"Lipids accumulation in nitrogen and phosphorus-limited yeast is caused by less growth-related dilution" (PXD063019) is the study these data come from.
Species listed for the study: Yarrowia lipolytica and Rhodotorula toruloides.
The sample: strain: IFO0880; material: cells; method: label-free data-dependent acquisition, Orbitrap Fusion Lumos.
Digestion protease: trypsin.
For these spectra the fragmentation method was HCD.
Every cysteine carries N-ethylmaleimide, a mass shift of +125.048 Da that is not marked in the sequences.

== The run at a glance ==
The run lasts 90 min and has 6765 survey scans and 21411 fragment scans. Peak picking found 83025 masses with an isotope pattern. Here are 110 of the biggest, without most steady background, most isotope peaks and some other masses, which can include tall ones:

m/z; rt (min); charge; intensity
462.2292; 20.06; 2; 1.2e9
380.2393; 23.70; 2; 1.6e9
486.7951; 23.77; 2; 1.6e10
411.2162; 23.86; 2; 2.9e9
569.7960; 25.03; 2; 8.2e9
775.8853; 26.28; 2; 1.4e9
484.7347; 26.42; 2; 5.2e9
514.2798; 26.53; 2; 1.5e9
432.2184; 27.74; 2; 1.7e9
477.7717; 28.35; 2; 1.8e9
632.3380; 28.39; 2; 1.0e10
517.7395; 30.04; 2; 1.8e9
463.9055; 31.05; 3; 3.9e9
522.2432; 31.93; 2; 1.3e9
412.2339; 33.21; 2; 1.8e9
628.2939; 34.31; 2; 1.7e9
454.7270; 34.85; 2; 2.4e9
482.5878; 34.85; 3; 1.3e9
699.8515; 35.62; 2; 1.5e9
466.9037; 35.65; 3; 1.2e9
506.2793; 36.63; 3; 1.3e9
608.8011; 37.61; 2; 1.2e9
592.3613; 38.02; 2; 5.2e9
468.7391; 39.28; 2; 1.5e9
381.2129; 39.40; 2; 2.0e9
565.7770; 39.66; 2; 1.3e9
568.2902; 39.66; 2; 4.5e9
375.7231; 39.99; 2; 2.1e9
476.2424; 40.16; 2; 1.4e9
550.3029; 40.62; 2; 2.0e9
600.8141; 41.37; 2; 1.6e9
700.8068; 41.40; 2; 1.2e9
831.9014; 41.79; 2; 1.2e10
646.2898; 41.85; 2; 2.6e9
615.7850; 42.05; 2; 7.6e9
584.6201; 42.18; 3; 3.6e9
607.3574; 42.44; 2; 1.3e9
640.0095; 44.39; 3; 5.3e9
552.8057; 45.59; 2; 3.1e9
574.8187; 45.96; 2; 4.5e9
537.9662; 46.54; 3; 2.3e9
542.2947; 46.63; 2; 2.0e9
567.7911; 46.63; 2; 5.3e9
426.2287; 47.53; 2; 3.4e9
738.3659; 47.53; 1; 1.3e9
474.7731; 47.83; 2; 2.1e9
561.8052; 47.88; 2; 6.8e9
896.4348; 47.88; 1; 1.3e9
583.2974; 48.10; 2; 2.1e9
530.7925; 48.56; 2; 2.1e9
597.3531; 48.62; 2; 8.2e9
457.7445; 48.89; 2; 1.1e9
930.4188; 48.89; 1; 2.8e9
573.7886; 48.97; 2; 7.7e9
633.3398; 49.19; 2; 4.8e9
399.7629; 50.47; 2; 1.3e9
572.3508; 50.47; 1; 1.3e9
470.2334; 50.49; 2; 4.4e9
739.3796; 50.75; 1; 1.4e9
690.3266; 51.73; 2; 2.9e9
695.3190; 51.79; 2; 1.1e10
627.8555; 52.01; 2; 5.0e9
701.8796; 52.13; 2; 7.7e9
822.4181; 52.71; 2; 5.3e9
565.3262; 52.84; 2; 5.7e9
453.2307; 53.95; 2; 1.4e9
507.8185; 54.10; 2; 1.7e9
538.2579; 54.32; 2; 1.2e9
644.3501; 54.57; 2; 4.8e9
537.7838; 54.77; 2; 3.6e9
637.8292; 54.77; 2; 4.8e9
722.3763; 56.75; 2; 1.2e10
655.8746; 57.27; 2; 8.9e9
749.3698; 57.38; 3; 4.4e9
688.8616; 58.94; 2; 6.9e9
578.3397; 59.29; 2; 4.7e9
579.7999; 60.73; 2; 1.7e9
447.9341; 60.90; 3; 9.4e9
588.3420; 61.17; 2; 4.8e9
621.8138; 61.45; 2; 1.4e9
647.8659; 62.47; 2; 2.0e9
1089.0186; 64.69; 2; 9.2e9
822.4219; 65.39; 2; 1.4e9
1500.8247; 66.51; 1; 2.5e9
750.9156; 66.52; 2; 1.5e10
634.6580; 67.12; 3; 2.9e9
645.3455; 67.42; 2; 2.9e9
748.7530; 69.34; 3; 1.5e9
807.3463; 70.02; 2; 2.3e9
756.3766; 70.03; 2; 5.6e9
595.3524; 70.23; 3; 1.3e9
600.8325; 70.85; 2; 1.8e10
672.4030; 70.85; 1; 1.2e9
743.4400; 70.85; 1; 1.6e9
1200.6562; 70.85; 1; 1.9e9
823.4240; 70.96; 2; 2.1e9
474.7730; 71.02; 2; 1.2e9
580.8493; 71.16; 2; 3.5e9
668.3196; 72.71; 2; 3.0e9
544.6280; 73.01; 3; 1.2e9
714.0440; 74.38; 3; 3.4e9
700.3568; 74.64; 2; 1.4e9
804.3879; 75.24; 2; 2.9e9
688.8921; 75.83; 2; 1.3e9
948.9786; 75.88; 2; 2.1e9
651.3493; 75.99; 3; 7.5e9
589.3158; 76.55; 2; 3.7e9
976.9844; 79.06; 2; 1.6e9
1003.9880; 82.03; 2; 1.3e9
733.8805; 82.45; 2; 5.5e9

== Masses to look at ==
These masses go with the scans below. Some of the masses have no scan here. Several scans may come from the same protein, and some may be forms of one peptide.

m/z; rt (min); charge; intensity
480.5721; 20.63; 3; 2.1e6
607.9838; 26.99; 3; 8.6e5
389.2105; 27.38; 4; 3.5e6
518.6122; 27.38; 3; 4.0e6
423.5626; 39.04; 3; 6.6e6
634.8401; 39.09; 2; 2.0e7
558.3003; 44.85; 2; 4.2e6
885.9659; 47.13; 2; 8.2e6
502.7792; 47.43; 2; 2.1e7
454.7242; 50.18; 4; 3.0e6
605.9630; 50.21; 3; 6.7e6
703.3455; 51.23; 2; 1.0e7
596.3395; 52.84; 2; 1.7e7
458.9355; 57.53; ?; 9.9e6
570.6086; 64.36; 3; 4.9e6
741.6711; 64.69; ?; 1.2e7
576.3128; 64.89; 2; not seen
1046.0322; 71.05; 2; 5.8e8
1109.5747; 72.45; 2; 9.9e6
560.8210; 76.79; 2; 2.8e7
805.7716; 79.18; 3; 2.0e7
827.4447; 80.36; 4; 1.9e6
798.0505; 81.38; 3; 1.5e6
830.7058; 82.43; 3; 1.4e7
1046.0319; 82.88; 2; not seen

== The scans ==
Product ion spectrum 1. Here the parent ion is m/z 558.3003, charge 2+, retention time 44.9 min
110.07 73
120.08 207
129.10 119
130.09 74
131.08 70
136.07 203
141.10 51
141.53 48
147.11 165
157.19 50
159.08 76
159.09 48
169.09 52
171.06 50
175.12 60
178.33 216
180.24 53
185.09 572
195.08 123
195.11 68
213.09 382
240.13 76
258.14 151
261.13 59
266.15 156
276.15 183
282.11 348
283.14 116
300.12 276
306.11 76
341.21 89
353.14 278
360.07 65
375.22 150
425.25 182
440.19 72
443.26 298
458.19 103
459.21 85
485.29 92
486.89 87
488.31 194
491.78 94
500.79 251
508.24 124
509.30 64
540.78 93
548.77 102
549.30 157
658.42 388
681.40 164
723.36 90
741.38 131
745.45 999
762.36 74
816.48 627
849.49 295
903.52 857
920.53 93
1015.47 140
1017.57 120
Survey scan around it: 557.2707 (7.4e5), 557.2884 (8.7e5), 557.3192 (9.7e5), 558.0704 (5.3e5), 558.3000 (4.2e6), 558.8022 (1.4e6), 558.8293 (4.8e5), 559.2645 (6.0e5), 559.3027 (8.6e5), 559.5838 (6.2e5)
Fragment matches: 129.10 = y1-H2O, 130.09 = y1-NH3, 131.08 = int. SA-CO, 147.11 = y1, 159.08 = int. SA, 185.09 = a2, 195.08 = b2-H2O, 213.09 = b2, 258.14 = y2-H2O, 276.15 = y2, 282.11 = b3-H2O, 300.12 = b3, 353.14 = b4-H2O, 375.22 = y3, 443.26 = y9-H2O++, 458.19 = b5, 488.31 = y4, 491.78 = y10-H2O++, 500.79 = y10++, 549.30 = parent-H2O++, 658.42 = y6, 723.36 = b8-H2O, 741.38 = b8, 745.45 = y7, 816.48 = y8, 903.52 = y9
Possible peptides: {"DPSASGILVEK": "99%"}
Protein: Peroxisomal membrane protein PEX14 (FGENESH: predicted gene_13.215, A0A0K3CLI4)

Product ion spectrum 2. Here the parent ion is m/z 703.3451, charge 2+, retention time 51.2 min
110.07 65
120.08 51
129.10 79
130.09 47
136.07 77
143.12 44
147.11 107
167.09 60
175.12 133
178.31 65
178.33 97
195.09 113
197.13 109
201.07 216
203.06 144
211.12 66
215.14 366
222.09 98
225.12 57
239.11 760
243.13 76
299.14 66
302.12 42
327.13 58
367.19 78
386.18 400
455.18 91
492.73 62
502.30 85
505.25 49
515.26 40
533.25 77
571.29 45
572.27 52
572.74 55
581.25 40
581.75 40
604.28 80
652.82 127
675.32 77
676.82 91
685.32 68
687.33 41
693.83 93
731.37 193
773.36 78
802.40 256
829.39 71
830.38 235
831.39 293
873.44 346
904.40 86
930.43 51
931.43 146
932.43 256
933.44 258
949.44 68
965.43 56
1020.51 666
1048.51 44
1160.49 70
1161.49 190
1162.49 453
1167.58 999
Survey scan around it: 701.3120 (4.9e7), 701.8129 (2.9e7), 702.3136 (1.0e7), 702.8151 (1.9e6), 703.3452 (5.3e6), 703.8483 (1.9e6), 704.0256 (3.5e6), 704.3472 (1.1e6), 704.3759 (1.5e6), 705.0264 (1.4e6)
Fragment matches: 110.07 = imm. H, 120.08 = imm. F, 175.12 = y1, 211.12 = a2, 239.11 = b2, 386.18 = b3, 502.30 = y4, 505.25 = a4, 533.25 = b4, 604.28 = b5, 652.82 = y12++, 675.32 = b6, 731.37 = y7, 802.40 = y8, 873.44 = y9, 1020.51 = y10, 1167.58 = y11
Possible peptides: {"THFFAAGGDLVDR": "99%"}
Protein: Peroxisomal membrane protein PEX14 (FGENESH: predicted gene_13.215, A0A0K3CLI4)

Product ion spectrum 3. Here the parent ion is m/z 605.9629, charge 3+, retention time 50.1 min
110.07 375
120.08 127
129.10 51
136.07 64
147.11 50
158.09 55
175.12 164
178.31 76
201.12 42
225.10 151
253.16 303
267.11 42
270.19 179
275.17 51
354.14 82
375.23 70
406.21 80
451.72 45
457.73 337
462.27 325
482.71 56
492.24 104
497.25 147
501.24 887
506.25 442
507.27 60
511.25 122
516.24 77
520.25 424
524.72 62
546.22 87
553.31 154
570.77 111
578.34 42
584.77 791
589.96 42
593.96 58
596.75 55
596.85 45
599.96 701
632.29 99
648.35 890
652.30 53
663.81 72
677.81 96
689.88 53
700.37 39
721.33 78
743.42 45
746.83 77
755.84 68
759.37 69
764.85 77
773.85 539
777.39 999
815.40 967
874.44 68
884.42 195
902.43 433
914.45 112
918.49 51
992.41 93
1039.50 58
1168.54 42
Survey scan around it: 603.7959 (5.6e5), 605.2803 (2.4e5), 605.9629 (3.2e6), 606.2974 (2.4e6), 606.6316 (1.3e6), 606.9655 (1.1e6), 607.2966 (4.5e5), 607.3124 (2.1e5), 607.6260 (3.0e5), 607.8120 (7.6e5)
Fragment matches: 110.07 = imm. H, 120.08 = imm. F, 158.09 = y1-NH3, 175.12 = y1, 201.12 = int. SL, 225.10 = int. SH, 253.16 = b2-NH3, 267.11 = int. HE, 270.19 = b2, 354.14 = int. SHE, 375.23 = y3, 451.72 = b8++, 457.73 = y7++, 462.27 = y4, 492.24 = y8-H2O++, 501.24 = y8++, 511.25 = b9-H2O++, 516.24 = y13+++, 520.25 = b9++, 546.22 = int. PGEFD, 553.31 = b5, 584.77 = b10++, 599.96 = parent-H2O+++, 632.29 = y10++, 648.35 = y5, 677.81 = b11++, 721.33 = b12++, 755.84 = b13-H2O++, 759.37 = y6-H2O, 764.85 = b13++, 773.85 = y13++, 777.39 = y6, 815.40 = b7, 874.44 = a8, 884.42 = b8-H2O, 902.43 = b8, 914.45 = y7, 1039.50 = b9, 1168.54 = b10
Possible peptides: {"LRPGEFDSHEWSSLR": "99%"}
Protein: Peroxisomal membrane protein PEX14 (FGENESH: predicted gene_13.215, A0A0K3CLI4)

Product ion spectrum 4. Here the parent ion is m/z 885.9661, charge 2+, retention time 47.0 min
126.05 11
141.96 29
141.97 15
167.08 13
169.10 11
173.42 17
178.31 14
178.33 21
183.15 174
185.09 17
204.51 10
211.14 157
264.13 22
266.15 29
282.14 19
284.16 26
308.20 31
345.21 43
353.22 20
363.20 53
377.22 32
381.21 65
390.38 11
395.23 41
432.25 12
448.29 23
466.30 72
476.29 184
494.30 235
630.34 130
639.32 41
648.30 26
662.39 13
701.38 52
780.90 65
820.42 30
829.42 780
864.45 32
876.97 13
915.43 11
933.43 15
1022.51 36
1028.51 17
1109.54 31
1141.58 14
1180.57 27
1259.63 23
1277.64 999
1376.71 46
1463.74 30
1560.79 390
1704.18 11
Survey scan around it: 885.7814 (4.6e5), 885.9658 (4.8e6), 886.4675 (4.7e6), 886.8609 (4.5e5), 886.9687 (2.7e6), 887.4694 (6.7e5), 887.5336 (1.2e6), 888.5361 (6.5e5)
Fragment matches: 167.08 = int. PS-H2O, 169.10 = int. PA, 183.15 = a2, 185.09 = int. PS, 211.14 = b2, 264.13 = int. PPS-H2O, 266.15 = int. PSV-H2O, 282.14 = int. PPS, 284.16 = int. PSV, 308.20 = b3, 345.21 = y3, 377.22 = b4-H2O, 381.21 = int. PPSV, 395.23 = b4, 432.25 = y4, 466.30 = a5, 476.29 = b5-H2O, 494.30 = b5, 630.34 = y6, 639.32 = y13++, 662.39 = b7, 701.38 = y7, 780.90 = y16++, 820.42 = y17-H2O++, 829.42 = y17++, 864.45 = y8, 876.97 = parent-H2O++, 1022.51 = y10, 1109.54 = y11, 1141.58 = b12, 1259.63 = y13-H2O, 1277.64 = y13, 1376.71 = y14, 1463.74 = y15, 1560.79 = y16
Possible peptides: {"LPPSVPASSAYAPTSPTK": "99%"}
Protein: Uncharacterized protein (FGENESH: predicted gene_9.367, A0A0K3CL25)

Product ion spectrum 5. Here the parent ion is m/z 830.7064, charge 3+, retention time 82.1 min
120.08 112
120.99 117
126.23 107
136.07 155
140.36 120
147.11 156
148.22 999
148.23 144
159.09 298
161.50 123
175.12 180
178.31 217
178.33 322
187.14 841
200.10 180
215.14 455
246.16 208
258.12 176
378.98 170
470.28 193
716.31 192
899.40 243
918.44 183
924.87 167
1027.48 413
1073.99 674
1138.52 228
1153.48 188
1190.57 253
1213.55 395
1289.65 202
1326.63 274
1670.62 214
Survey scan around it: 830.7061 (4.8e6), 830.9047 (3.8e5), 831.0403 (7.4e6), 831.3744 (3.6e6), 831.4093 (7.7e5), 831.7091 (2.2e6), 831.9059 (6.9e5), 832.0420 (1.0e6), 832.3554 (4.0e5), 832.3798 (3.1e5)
Fragment matches: 120.08 = imm. F, 159.09 = imm. W, 175.12 = y1, 187.14 = a2, 215.14 = b2, 899.40 = y7, 1027.48 = y8, 1073.99 = y18++, 1213.55 = y9, 1326.63 = y10
Possible peptides: {"TIEPAMDGSDFLWQMTEEPHR": "90%"}
Protein: sphingolipid 4-desaturase (FGENESH: predicted gene_10.287, A0A0K3CIU7)

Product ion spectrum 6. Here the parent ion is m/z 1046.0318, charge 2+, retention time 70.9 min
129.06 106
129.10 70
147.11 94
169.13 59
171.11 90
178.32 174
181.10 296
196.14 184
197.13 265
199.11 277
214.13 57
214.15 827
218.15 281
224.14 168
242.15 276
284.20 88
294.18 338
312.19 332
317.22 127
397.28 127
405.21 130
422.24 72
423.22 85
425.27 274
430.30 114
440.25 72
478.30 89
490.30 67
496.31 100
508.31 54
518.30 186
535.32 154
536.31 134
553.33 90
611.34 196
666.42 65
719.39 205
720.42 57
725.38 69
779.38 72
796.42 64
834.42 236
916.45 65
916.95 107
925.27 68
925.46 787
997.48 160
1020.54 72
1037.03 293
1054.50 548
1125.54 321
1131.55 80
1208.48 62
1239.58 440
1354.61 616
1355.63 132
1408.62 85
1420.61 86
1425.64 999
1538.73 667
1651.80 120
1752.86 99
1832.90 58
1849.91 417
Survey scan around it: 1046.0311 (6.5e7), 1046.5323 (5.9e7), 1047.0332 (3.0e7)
Fragment matches: 129.06 = int. AG, 129.10 = y1-H2O, 147.11 = y1, 171.11 = int. VA, 181.10 = int. PT-H2O, 199.11 = int. PT, 214.15 = a2, 218.15 = y2, 224.14 = b2-H2O, 242.15 = b2, 284.20 = int. LVA, 294.18 = int. IPT-H2O, 312.19 = int. IPT, 317.22 = y3, 422.24 = b4-H2O, 423.22 = b4-NH3, 425.27 = int. IPTI, 430.30 = y4, 440.25 = b4, 496.31 = int. PTILA, 535.32 = b5-H2O, 536.31 = b5-NH3, 553.33 = b5, 611.34 = int. PTILAD, 666.42 = b6, 719.39 = y7, 834.42 = y8, 916.45 = y18-H2O++, 916.95 = y18-NH3++, 925.46 = y18++, 997.48 = y9, 1020.54 = b10-NH3, 1037.03 = parent-H2O++, 1054.50 = y10, 1125.54 = y11, 1239.58 = y12, 1354.61 = y13, 1408.62 = y14-NH3, 1425.64 = y14, 1538.73 = y15, 1651.80 = y16, 1752.86 = y17, 1832.90 = y18-NH3, 1849.91 = y18
Possible peptides: {"QIPTILADNAGYDSSDLVAK": "99%"}
Protein: CCT-beta (AAT19DRAFT_8410, A0A2T0AH70)

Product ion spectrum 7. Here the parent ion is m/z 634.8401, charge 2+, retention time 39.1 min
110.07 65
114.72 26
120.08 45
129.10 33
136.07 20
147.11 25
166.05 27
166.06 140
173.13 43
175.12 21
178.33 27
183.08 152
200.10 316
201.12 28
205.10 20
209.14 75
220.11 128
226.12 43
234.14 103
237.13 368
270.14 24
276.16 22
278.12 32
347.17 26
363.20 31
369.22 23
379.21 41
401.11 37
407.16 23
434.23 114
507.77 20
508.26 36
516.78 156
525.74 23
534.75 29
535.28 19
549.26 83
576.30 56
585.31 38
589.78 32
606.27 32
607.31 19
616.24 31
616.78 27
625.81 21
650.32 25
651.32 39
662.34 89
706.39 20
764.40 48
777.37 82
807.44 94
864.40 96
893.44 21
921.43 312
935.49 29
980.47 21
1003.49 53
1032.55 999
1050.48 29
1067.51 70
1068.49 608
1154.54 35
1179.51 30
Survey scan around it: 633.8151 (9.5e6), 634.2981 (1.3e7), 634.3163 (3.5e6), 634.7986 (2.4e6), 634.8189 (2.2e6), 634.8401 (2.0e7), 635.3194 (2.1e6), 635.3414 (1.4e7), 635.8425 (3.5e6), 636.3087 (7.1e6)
Fragment matches: 110.07 = imm. H, 120.08 = imm. F, 175.12 = y1, 209.14 = a2, 237.13 = b2, 379.21 = y3, 507.77 = y9-H2O++, 508.26 = y4, 516.78 = y9++, 576.30 = y10-H2O++, 585.31 = y10++, 607.31 = y5, 706.39 = y6, 807.44 = y7, 935.49 = y8, 1032.55 = y9
Possible peptides: {"VHPQTVVEGFR": "99%"}
Protein: CCT-beta (AAT19DRAFT_8410, A0A2T0AH70)

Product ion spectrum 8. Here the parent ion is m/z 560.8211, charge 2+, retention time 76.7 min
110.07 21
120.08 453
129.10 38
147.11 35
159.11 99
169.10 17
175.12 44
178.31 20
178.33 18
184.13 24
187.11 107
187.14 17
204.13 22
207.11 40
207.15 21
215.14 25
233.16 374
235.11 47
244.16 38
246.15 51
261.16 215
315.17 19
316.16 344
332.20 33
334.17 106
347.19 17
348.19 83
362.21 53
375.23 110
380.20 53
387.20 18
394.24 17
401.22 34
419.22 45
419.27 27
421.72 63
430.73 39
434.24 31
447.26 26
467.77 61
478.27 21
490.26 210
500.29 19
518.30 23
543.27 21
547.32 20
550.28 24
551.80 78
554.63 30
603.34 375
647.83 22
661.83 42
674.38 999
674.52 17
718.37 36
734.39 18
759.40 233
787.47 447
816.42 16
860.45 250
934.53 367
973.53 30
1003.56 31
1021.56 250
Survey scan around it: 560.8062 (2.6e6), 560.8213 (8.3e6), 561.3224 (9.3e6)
Fragment matches: 120.08 = imm. F, 159.11 = a2, 169.10 = b2-H2O, 175.12 = y1, 187.11 = b2, 207.11 = int. SF-CO, 233.16 = int. FL-CO, 235.11 = int. SF, 261.16 = int. FL, 316.16 = b3-H2O, 332.20 = int. FLA, 334.17 = b3, 348.19 = int. SFL, 375.23 = y3, 394.24 = y7++, 419.22 = int. SFLA, 447.26 = b4, 467.77 = y8++, 490.26 = y4, 500.29 = b5-H2O, 518.30 = b5, 603.34 = y5, 674.38 = y6, 787.47 = y7, 934.53 = y8, 1003.56 = y9-H2O, 1021.56 = y9
Possible peptides: {"VSFLALDSLR": "99%"}
Protein: Sec7 guanine nucleotide exchange factor (AAT19DRAFT_10321, A0A2T0A0G0)

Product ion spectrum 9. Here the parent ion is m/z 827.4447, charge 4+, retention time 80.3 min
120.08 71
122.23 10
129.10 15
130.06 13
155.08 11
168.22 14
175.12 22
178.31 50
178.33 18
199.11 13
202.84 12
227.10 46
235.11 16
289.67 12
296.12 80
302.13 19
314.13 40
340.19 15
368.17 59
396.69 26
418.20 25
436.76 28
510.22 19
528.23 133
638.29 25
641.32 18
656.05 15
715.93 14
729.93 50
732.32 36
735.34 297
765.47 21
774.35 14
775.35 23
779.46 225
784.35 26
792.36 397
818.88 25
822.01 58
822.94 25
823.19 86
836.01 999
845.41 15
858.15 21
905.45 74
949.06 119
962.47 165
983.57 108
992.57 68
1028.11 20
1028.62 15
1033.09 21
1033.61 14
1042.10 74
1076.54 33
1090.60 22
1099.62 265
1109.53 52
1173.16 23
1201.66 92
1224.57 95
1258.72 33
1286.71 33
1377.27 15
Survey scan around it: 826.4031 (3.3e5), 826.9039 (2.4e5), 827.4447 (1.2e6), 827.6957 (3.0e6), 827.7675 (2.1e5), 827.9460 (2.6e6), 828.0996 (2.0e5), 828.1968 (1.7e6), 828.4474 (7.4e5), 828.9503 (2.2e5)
Fragment matches: 120.08 = imm. F, 155.08 = int. GP, 175.12 = y1, 199.11 = int. PE-CO, 227.10 = int. PE, 296.12 = int. PES-H2O, 302.13 = int. SVD, 314.13 = int. PES, 340.19 = int. LPE, 368.17 = y6++, 396.69 = y7++, 418.20 = y3, 528.23 = int. PESVD, 638.29 = y5, 729.93 = b14++, 735.34 = y6, 774.35 = y7-H2O, 775.35 = y7-NH3, 779.46 = b15++, 792.36 = y7, 818.88 = y15++, 822.94 = parent-H2O++++, 823.19 = parent-NH3++++, 836.01 = b16++, 858.15 = b25+++, 905.45 = y8, 949.06 = b18++, 962.47 = y9, 983.57 = b19-H2O++, 992.57 = b19++, 1033.09 = b20-H2O++, 1042.10 = b20++, 1090.60 = b21-H2O++, 1099.62 = b21++, 1109.53 = y10, 1173.16 = b22++, 1201.66 = b23++, 1224.57 = y11, 1258.72 = b12, 1286.71 = b25++
Possible peptides: {"APRPALATRPQVSLVLPESVDFGLGPGYNER": "99%"}
Protein: BY PROTMAP: gi|472588567|gb|EMS26039.1| BRCT domain containing protein [Rhodosporidium toruloides NP11] gi|647396356|emb|CDR38465.1| RHTO0S03e09802g1_1 [Rhodosporidium toruloides] (FGENESH: predicted gene_1.467, A0A0K3CBT7)

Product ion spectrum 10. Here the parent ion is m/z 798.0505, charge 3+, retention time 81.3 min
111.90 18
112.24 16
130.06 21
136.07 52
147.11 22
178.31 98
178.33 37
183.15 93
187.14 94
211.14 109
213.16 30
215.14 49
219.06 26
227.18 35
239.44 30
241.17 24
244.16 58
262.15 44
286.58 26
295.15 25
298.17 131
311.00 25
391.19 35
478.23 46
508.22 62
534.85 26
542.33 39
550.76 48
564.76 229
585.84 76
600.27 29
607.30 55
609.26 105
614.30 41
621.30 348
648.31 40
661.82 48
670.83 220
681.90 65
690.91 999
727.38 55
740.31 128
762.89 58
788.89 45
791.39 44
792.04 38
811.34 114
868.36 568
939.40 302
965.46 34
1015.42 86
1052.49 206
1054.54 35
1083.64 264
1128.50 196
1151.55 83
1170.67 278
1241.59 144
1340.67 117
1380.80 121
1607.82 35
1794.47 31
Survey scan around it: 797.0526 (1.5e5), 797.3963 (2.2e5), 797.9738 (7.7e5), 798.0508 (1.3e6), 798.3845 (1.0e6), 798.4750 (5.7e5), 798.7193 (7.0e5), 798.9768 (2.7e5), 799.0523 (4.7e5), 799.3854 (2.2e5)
Fragment matches: 136.07 = imm. Y, 213.16 = int. LV, 227.18 = int. LL, 262.15 = y2, 391.19 = y3, 478.23 = y4, 508.22 = b9++, 564.76 = b10++, 609.26 = y5, 621.30 = b11++, 661.82 = b12-H2O++, 670.83 = b12++, 727.38 = b13++, 740.31 = y6, 762.89 = b14++, 791.39 = b15++, 792.04 = parent-H2O+++, 811.34 = y7, 868.36 = y8, 939.40 = y9, 1015.42 = b9, 1052.49 = y10, 1128.50 = b10, 1151.55 = y11, 1241.59 = b11, 1340.67 = b12
Possible peptides: {"AYNADHQSQLLVLAGAMMSESR": "99%"}
Protein: DNA repair protein RAD51 homolog (RHTO0S_03e10022g, A0A061AUW7)

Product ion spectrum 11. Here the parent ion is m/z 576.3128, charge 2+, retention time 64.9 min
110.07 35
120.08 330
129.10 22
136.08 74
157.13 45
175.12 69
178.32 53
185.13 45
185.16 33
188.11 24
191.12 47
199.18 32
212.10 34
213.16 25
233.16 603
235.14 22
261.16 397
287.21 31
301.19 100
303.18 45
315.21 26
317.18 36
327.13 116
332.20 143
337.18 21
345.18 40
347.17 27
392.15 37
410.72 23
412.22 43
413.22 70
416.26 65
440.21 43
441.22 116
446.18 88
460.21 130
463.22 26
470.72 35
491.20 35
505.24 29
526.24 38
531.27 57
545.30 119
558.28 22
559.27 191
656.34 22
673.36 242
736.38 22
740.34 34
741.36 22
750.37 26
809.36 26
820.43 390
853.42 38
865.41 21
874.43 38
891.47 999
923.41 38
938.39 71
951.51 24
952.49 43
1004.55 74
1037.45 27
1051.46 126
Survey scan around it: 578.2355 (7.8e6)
Fragment matches: 120.08 = imm. F, 157.13 = int. LA-CO, 175.12 = y1, 185.13 = int. LA, 233.16 = a2, 261.16 = b2, 303.18 = y2, 332.20 = b3, 337.18 = y5++, 347.17 = int. AFQ, 416.26 = y3, 545.30 = y4, 656.34 = y5-NH3, 673.36 = y5, 820.43 = y6, 891.47 = y7, 1004.55 = y8
Possible peptides: {"FLAFQELQR": "99%"}
Protein: (2E,6E)-farnesyl diphosphate synthase (FGENESH: predicted gene_9.205, A0A0K3CJ78)

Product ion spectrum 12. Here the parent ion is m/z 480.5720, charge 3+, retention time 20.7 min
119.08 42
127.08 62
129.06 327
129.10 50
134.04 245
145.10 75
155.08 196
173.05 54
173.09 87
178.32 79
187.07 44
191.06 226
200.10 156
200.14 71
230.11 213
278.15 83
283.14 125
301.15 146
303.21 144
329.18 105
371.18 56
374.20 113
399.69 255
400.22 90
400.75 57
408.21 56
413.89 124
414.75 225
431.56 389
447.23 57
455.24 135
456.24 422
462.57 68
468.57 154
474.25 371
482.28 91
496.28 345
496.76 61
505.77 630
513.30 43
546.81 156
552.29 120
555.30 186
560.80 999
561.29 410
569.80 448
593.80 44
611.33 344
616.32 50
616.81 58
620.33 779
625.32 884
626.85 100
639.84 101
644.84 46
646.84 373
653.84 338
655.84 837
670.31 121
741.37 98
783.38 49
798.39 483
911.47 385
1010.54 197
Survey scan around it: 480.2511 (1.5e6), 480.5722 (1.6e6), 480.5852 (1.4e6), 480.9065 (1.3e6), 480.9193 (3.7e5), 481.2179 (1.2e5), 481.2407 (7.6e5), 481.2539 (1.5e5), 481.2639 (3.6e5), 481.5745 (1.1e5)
Fragment matches: 134.04 = y1, 173.05 = y2-H2O, 191.06 = y2, 414.75 = b7++, 496.28 = b8++, 552.29 = b9-NH3++, 560.80 = b9++, 616.32 = b10-H2O++, 616.81 = b10-NH3++, 625.32 = b10++, 644.84 = b11-H2O++, 653.84 = b11++
Possible peptides: {"RRPPHALYEEGD": "80%", "something unlisted": "20%"}
Protein: Palmitoyltransferase PFA4 (FGENESH: predicted gene_8.181, A0A0K3CIZ7), if the peptide is right
Apparently also in the isolation window: GAATQVLGADHDRK (3+), giving 129.06 = b2, 200.10 = b3, 301.15 = b4, 303.21 = y2, 555.30 = y4, 741.37 = y6, 798.39 = y7, 911.47 = y8, 1010.54 = y9

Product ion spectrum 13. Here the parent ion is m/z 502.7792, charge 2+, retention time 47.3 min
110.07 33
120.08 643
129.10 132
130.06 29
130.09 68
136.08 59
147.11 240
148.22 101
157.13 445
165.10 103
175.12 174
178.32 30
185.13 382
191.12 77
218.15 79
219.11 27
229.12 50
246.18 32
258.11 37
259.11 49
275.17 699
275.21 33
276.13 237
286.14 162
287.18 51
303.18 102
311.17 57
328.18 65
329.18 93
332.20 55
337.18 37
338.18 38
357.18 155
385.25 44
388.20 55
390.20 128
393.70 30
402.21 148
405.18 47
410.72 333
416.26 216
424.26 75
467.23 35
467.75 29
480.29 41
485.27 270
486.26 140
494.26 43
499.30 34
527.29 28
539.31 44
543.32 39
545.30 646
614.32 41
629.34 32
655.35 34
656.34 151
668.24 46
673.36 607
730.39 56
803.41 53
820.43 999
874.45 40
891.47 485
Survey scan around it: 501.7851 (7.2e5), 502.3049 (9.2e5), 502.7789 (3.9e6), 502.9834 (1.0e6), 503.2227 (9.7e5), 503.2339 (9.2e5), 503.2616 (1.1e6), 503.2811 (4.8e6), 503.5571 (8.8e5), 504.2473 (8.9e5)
Compared with scan 11, the neutral mass is about 147.07 Da lighter. Shared peaks include scan 11's y1, y2, y3, y4, y5, y5++, y6 and y7. Shifted by that mass: that scan's b3 to 185.13 (b2 here).
Fragment matches: 120.08 = imm. F, 157.13 = a2, 175.12 = y1, 185.13 = b2, 191.12 = int. AF-CO, 219.11 = int. AF, 258.11 = int. QE, 276.13 = int. FQ, 303.18 = y2, 328.18 = y5-H2O++, 332.20 = b3, 337.18 = y5++, 402.21 = y6-NH3++, 405.18 = int. FQE, 410.72 = y6++, 416.26 = y3, 494.26 = parent-NH3++, 527.29 = y4-H2O, 545.30 = y4, 655.35 = y5-H2O, 656.34 = y5-NH3, 673.36 = y5, 803.41 = y6-NH3, 820.43 = y6, 874.45 = y7-NH3, 891.47 = y7
Possible peptides: {"LAFQELQR": "99%"}
Protein: (2E,6E)-farnesyl diphosphate synthase (FGENESH: predicted gene_9.205, A0A0K3CJ78)

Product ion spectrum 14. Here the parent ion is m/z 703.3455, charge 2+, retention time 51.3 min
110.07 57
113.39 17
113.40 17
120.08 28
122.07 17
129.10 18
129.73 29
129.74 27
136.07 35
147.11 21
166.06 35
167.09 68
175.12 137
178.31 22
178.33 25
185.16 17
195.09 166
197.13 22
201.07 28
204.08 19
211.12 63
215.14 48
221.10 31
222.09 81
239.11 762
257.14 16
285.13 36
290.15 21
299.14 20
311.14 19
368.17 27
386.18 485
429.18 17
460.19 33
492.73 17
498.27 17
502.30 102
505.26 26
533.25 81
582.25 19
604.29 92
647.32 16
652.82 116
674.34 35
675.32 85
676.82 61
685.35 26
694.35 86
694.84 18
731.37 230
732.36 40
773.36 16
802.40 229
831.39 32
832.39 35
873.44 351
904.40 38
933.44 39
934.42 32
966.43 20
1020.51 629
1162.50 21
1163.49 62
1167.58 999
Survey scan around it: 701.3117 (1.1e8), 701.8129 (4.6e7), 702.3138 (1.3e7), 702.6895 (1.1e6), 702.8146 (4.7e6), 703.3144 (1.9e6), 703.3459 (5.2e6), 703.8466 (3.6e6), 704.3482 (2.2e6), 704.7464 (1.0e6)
Same precursor as scan 2 and at about the same time. The peaks in common include that scan's y1, y4, y7, y8, y9, y10, y11 and y12++.
Fragment matches: 110.07 = imm. H, 120.08 = imm. F, 175.12 = y1, 211.12 = a2, 221.10 = b2-H2O, 239.11 = b2, 285.13 = int. HF, 290.15 = y2, 368.17 = b3-H2O, 386.18 = b3, 502.30 = y4, 533.25 = b4, 604.29 = b5, 652.82 = y12++, 674.34 = y6, 675.32 = b6, 694.35 = parent-H2O++, 694.84 = parent-NH3++, 731.37 = y7, 802.40 = y8, 873.44 = y9, 1020.51 = y10, 1167.58 = y11
Possible peptides: {"THFFAAGGDLVDR": "99%"}
Protein: Peroxisomal membrane protein PEX14 (FGENESH: predicted gene_13.215, A0A0K3CLI4)

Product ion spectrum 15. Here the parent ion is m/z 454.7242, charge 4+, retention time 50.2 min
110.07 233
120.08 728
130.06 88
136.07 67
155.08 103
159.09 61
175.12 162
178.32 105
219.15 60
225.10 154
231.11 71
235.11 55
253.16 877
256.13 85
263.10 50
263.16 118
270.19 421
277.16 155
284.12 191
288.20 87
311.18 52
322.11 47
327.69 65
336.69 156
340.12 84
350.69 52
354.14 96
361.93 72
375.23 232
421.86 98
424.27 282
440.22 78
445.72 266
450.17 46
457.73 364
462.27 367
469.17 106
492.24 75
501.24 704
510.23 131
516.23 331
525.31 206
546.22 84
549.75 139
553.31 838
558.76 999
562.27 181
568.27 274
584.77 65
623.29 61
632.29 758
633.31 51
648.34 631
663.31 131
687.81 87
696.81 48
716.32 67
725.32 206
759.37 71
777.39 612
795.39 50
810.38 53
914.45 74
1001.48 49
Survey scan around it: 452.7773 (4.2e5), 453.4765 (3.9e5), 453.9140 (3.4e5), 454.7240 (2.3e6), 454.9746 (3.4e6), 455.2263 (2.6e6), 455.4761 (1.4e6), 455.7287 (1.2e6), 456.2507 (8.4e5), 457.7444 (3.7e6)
The same neutral mass as scan 3, at another charge and at about the same time. The peaks in common include scan 3's y4, y5, y6, y7, y7++, y8++, y10++ and y13+++.
Fragment matches: 110.07 = imm. H, 120.08 = imm. F, 155.08 = int. PG, 159.09 = imm. W, 175.12 = y1, 225.10 = int. SH, 235.11 = int. FD-CO, 253.16 = b2-NH3, 263.10 = int. FD, 270.19 = b2, 277.16 = b5++, 284.12 = int. PGE, 288.20 = y2, 311.18 = int. RPG, 322.11 = int. DSH-H2O, 340.12 = int. DSH, 350.69 = b6++, 354.14 = int. SHE, 375.23 = y3, 421.86 = y10+++, 424.27 = b4, 440.22 = int. RPGE, 457.73 = y7++, 462.27 = y4, 469.17 = int. DSHE, 492.24 = y8-H2O++, 501.24 = y8++, 510.23 = b13+++, 516.23 = y13+++, 525.31 = a5, 546.22 = int. PGEFD, 549.75 = y9-H2O++, 553.31 = b5, 558.76 = y9++, 568.27 = y14+++, 584.77 = b10++, 623.29 = y10-H2O++, 632.29 = y10++, 648.34 = y5, 687.81 = y11-H2O++, 696.81 = y11++, 716.32 = y12-H2O++, 725.32 = y12++, 759.37 = y6-H2O, 777.39 = y6, 914.45 = y7, 1001.48 = y8
Possible peptides: {"LRPGEFDSHEWSSLR": "99%"}
Protein: Peroxisomal membrane protein PEX14 (FGENESH: predicted gene_13.215, A0A0K3CLI4)

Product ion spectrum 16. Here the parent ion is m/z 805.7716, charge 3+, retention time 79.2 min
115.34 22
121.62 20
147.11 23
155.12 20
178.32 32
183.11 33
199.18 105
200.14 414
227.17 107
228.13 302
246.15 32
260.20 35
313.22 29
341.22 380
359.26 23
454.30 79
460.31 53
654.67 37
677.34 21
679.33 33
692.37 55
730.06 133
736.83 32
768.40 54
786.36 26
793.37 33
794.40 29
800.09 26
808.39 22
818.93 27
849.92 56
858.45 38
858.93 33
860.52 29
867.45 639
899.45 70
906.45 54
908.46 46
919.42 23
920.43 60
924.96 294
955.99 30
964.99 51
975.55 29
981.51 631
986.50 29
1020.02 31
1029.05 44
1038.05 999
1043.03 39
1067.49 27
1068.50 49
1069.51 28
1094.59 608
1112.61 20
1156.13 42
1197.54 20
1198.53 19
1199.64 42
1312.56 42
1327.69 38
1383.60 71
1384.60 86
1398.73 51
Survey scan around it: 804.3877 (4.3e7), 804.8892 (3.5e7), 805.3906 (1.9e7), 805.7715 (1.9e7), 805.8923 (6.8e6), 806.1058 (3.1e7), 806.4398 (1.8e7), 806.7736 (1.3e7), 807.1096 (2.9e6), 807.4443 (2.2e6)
Fragment matches: 147.11 = y1, 199.18 = int. LI-CO, 200.14 = a2, 227.17 = int. LI, 228.13 = b2, 260.20 = y2, 313.22 = a3, 341.22 = b3, 359.26 = y3, 454.30 = b4, 460.31 = y4, 692.37 = y18+++, 730.06 = y19+++, 768.40 = y13++, 800.09 = parent-NH3+++, 818.93 = y14++, 858.45 = y15-H2O++, 858.93 = y15-NH3++, 860.52 = y7, 867.45 = y15++, 924.96 = y16++, 975.55 = y8, 981.51 = y17++, 1020.02 = b18-H2O++, 1029.05 = y18-H2O++, 1038.05 = y18++, 1094.59 = y19++, 1112.61 = y9, 1199.64 = y10, 1327.69 = y11, 1398.73 = y12
Possible peptides: {"NLIILDPTHAQSHDWTITVIK": "99%"}
Protein: Uncharacterized protein (AAT19DRAFT_15463, A0A2T0A7K0)

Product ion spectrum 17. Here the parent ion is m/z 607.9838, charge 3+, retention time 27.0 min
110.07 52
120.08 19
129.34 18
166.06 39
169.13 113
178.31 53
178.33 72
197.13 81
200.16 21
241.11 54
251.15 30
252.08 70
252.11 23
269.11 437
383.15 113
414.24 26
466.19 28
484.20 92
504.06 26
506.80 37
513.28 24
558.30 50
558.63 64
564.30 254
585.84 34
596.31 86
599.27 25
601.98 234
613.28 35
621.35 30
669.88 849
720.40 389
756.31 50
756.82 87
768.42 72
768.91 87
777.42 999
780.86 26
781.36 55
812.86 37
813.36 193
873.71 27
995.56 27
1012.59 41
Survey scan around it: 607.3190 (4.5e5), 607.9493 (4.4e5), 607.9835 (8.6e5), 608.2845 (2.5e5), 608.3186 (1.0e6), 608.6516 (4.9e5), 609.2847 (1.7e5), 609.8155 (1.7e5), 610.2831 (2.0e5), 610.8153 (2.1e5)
Fragment matches: 110.07 = imm. H, 169.13 = int. PV-CO, 197.13 = int. PV, 241.11 = a2, 252.11 = int. HN, 269.11 = b2, 383.15 = b3, 466.19 = b4-H2O, 484.20 = b4, 506.80 = y9++, 564.30 = y16+++, 585.84 = y11++, 601.98 = parent-H2O+++, 621.35 = y12++, 669.88 = y13++, 720.40 = y14++, 768.42 = y15-H2O++, 768.91 = y15-NH3++, 777.42 = y15++, 995.56 = y9-NH3, 1012.59 = y9
Possible peptides: {"MHNTPASAPVTSTVRPR": "90%"}
Protein: Uncharacterized protein (AAT19DRAFT_15463, A0A2T0A7K0)

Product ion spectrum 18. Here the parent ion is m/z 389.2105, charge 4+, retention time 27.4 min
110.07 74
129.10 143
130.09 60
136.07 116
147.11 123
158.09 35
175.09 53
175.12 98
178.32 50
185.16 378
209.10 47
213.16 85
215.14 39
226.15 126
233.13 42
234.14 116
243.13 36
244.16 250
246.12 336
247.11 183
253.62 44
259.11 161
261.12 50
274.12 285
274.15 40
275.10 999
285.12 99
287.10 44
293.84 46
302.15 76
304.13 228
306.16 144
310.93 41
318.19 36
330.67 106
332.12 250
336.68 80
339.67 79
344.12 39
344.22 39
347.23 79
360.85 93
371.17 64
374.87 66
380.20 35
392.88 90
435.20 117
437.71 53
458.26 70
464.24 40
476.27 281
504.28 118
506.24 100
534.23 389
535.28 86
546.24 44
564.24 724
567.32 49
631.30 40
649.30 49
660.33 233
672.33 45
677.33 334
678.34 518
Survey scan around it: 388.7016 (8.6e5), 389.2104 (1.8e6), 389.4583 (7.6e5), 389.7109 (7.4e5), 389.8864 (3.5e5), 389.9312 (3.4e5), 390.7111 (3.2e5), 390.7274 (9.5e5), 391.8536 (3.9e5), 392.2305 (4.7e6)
Fragment matches: 110.07 = imm. H, 158.09 = y1-NH3, 175.12 = y1, 226.15 = b2, 336.68 = y6++, 437.71 = y8++, 464.24 = y4, 535.28 = y5, 567.32 = b6, 672.33 = y6
Possible peptides: {"KPIGGNIMAHASTTR": "85%", "something unlisted": "15%"}
Protein: DNA repair protein RAD51 homolog (RHTO0S_03e10022g, A0A061AUW7)

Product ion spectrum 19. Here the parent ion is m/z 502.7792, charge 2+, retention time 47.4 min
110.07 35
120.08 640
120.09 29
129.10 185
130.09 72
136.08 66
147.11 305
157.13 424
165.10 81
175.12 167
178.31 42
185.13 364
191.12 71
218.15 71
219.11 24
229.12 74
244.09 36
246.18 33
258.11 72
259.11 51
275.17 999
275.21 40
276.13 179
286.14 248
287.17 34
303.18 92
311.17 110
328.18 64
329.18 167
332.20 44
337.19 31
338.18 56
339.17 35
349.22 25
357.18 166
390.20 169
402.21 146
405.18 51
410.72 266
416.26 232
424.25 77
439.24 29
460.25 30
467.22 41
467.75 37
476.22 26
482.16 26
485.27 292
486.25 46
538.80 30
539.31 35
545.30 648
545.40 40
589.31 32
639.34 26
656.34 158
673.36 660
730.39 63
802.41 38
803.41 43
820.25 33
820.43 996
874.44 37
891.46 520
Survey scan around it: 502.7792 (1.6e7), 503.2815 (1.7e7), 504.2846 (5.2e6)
Same precursor as scan 13 and at about the same time. Recurring here: that scan's y2, y3, y4, y5, y5++, y6, y6++ and y7.
Fragment matches: 120.08 = imm. F, 157.13 = a2, 175.12 = y1, 185.13 = b2, 191.12 = int. AF-CO, 219.11 = int. AF, 258.11 = int. QE, 276.13 = int. FQ, 303.18 = y2, 328.18 = y5-H2O++, 332.20 = b3, 337.19 = y5++, 402.21 = y6-NH3++, 405.18 = int. FQE, 410.72 = y6++, 416.26 = y3, 460.25 = b4, 545.30 = y4, 656.34 = y5-NH3, 673.36 = y5, 803.41 = y6-NH3, 820.43 = y6, 874.44 = y7-NH3, 891.46 = y7
Possible peptides: {"LAFQELQR": "99%"}
Protein: (2E,6E)-farnesyl diphosphate synthase (FGENESH: predicted gene_9.205, A0A0K3CJ78)

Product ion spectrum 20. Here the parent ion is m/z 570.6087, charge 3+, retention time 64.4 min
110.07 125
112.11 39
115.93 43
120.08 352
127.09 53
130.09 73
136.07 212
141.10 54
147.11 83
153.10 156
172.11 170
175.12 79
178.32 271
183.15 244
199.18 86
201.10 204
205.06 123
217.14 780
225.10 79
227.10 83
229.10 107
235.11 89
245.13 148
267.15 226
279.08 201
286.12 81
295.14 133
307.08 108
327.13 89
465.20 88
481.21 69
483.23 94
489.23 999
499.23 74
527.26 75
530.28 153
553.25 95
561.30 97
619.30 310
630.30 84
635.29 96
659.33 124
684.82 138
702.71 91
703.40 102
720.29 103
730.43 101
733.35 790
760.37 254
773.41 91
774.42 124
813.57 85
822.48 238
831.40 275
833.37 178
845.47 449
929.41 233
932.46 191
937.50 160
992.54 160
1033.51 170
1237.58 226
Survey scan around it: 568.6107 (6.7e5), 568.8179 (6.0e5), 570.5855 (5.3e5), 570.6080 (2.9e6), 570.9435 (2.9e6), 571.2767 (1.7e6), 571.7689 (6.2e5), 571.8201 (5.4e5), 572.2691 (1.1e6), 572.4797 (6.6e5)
Fragment matches: 110.07 = imm. H, 120.08 = imm. F, 175.12 = y1, 217.14 = a2, 245.13 = b2, 286.12 = int. PMG, 489.23 = y13+++, 530.28 = y4, 619.30 = y11++, 659.33 = y5, 684.82 = y12++, 733.35 = y13++, 760.37 = y6, 831.40 = y7, 932.46 = y8, 1033.51 = y9, 1237.58 = y11
Possible peptides: {"MIPMGFTTATEFHAR": "99%"}
Protein: DNA repair protein RAD51 homolog (RHTO0S_03e10022g, A0A061AUW7)

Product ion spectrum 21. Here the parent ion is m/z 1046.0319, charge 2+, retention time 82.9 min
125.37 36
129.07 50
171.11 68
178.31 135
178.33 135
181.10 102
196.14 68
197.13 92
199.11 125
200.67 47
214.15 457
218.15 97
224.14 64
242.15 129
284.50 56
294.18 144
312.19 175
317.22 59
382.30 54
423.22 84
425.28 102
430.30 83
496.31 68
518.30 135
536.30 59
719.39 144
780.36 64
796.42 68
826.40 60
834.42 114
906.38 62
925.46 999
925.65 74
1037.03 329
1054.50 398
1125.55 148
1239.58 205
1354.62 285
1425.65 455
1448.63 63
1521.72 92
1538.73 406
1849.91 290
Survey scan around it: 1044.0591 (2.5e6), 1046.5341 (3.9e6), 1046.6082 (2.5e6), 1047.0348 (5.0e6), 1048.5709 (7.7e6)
The same precursor as scan 6, but 12 min later. Shared peaks include that scan's y10, y11, y12, y13, y14, y15, y18 and y18++.
Fragment matches: 129.07 = int. AG, 171.11 = int. VA, 181.10 = int. PT-H2O, 199.11 = int. PT, 214.15 = a2, 218.15 = y2, 224.14 = b2-H2O, 242.15 = b2, 294.18 = int. IPT-H2O, 312.19 = int. IPT, 317.22 = y3, 423.22 = b4-NH3, 425.28 = int. IPTI, 430.30 = y4, 496.31 = int. PTILA, 536.30 = b5-NH3, 719.39 = y7, 826.40 = y16++, 834.42 = y8, 925.46 = y18++, 1037.03 = parent-H2O++, 1054.50 = y10, 1125.55 = y11, 1239.58 = y12, 1354.62 = y13, 1425.65 = y14, 1521.72 = y15-NH3, 1538.73 = y15, 1849.91 = y18
Possible peptides: {"QIPTILADNAGYDSSDLVAK": "99%"}
Protein: CCT-beta (AAT19DRAFT_8410, A0A2T0AH70)

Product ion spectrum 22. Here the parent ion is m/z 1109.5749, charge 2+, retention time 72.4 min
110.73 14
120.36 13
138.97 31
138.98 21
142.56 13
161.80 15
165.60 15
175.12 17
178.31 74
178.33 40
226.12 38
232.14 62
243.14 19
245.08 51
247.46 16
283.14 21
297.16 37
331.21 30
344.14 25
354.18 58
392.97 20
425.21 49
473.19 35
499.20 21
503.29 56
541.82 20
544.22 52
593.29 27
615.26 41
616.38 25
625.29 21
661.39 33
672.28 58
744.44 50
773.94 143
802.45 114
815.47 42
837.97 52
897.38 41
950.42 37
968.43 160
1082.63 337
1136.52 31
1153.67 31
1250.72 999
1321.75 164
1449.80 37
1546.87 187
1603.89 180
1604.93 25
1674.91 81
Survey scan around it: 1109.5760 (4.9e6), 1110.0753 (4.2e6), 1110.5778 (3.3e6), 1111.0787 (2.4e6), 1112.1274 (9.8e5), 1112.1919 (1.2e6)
Fragment matches: 175.12 = y1, 226.12 = int. PQ, 232.14 = y2, 245.08 = b2, 283.14 = int. GPQ, 297.16 = int. PQA, 331.21 = y3, 344.14 = b3, 354.18 = int. AGPQ, 473.19 = b4, 503.29 = y5, 541.82 = y12++, 544.22 = b5, 615.26 = b6, 616.38 = y6, 661.39 = y15++, 672.28 = b7, 744.44 = y8, 773.94 = y17++, 802.45 = y18++, 815.47 = y9, 837.97 = y19++, 950.42 = b10-H2O, 968.43 = b10, 1082.63 = y12, 1136.52 = b12, 1153.67 = y13, 1250.72 = y14, 1321.75 = y15, 1449.80 = y16, 1546.87 = y17, 1603.89 = y18, 1674.91 = y19
Possible peptides: {"DEVEAAGPQAPAPGLAGAIATVGR": "99%"}
Protein: Sec7 guanine nucleotide exchange factor (AAT19DRAFT_10321, A0A2T0A0G0)

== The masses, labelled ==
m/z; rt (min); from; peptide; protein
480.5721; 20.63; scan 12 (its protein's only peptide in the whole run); RRPPHALYEEGD (uncertain); Palmitoyltransferase PFA4 (A0A0K3CIZ7), if the peptide is right (rests on one peptide)
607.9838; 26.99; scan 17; MHNTPASAPVTSTVRPR; Uncharacterized protein (A0A2T0A7K0)
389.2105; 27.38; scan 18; KPIGGNIMAHASTTR; DNA repair protein RAD51 homolog (A0A061AUW7)
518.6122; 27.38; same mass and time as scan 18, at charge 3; KPIGGNIMAHASTTR; DNA repair protein RAD51 homolog (A0A061AUW7)
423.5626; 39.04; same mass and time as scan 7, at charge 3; VHPQTVVEGFR; CCT-beta (A0A2T0AH70)
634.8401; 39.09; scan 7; VHPQTVVEGFR; CCT-beta (A0A2T0AH70)
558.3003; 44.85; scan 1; DPSASGILVEK; Peroxisomal membrane protein PEX14 (A0A0K3CLI4)
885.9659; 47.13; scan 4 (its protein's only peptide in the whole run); LPPSVPASSAYAPTSPTK; Uncharacterized protein (A0A0K3CL25) (rests on one peptide)
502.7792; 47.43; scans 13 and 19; LAFQELQR; (2E,6E)-farnesyl diphosphate synthase (A0A0K3CJ78)
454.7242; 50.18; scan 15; LRPGEFDSHEWSSLR; Peroxisomal membrane protein PEX14 (A0A0K3CLI4)
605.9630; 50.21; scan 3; LRPGEFDSHEWSSLR; Peroxisomal membrane protein PEX14 (A0A0K3CLI4)
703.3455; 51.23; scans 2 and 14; THFFAAGGDLVDR; Peroxisomal membrane protein PEX14 (A0A0K3CLI4)
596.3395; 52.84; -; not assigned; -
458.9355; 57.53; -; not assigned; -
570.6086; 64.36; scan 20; MIPMGFTTATEFHAR; DNA repair protein RAD51 homolog (A0A061AUW7)
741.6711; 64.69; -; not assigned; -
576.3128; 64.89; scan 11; FLAFQELQR; (2E,6E)-farnesyl diphosphate synthase (A0A0K3CJ78)
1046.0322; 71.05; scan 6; QIPTILADNAGYDSSDLVAK; CCT-beta (A0A2T0AH70)
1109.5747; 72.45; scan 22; DEVEAAGPQAPAPGLAGAIATVGR; Sec7 guanine nucleotide exchange factor (A0A2T0A0G0)
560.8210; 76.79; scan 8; VSFLALDSLR; Sec7 guanine nucleotide exchange factor (A0A2T0A0G0)
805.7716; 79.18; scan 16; NLIILDPTHAQSHDWTITVIK; Uncharacterized protein (A0A2T0A7K0)
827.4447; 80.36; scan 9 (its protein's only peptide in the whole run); APRPALATRPQVSLVLPESVDFGLGPGYNER; BY PROTMAP: gi|472588567|gb|EMS26039.1| BRCT domain containing protein [Rhodosporidium toruloides NP11] gi|647396356|emb|CDR38465.1| RHTO0S03e09802g1_1 [Rhodosporidium toruloides] (A0A0K3CBT7) (rests on one peptide)
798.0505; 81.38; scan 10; AYNADHQSQLLVLAGAMMSESR; DNA repair protein RAD51 homolog (A0A061AUW7)
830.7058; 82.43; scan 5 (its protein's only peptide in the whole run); TIEPAMDGSDFLWQMTEEPHR; sphingolipid 4-desaturase (A0A0K3CIU7) (rests on one peptide)
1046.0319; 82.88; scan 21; QIPTILADNAGYDSSDLVAK; CCT-beta (A0A2T0AH70)

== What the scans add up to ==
- Scans 1, 2, 3, 14 and 15: 3 peptides of Peroxisomal membrane protein PEX14 (FGENESH: predicted gene_13.215, A0A0K3CLI4). These scans cover residues 79-93, 619-631 and 1690-1700 of its 1726 residues.
- Scans 6, 7 and 21: 2 peptides of CCT-beta (AAT19DRAFT_8410, A0A2T0AH70). These scans cover residues 115-125 and 439-458 of its 525 residues.
- Scans 8 and 22: 2 peptides of Sec7 guanine nucleotide exchange factor (AAT19DRAFT_10321, A0A2T0A0G0). These scans cover residues 1172-1195 and 1490-1499 of its 2092 residues.
- Scans 10, 18 and 20: 3 peptides of DNA repair protein RAD51 homolog (RHTO0S_03e10022g, A0A061AUW7). These scans cover residues 79-93, 192-213 and 283-297 of its 345 residues.
- Scans 11, 13 and 19: 2 peptides of (2E,6E)-farnesyl diphosphate synthase (FGENESH: predicted gene_9.205, A0A0K3CJ78). These scans cover residues 112-120 of its 359 residues.
- Scans 16 and 17: 2 peptides of Uncharacterized protein (AAT19DRAFT_15463, A0A2T0A7K0). These scans cover residues 162-178 and 573-593 of its 721 residues.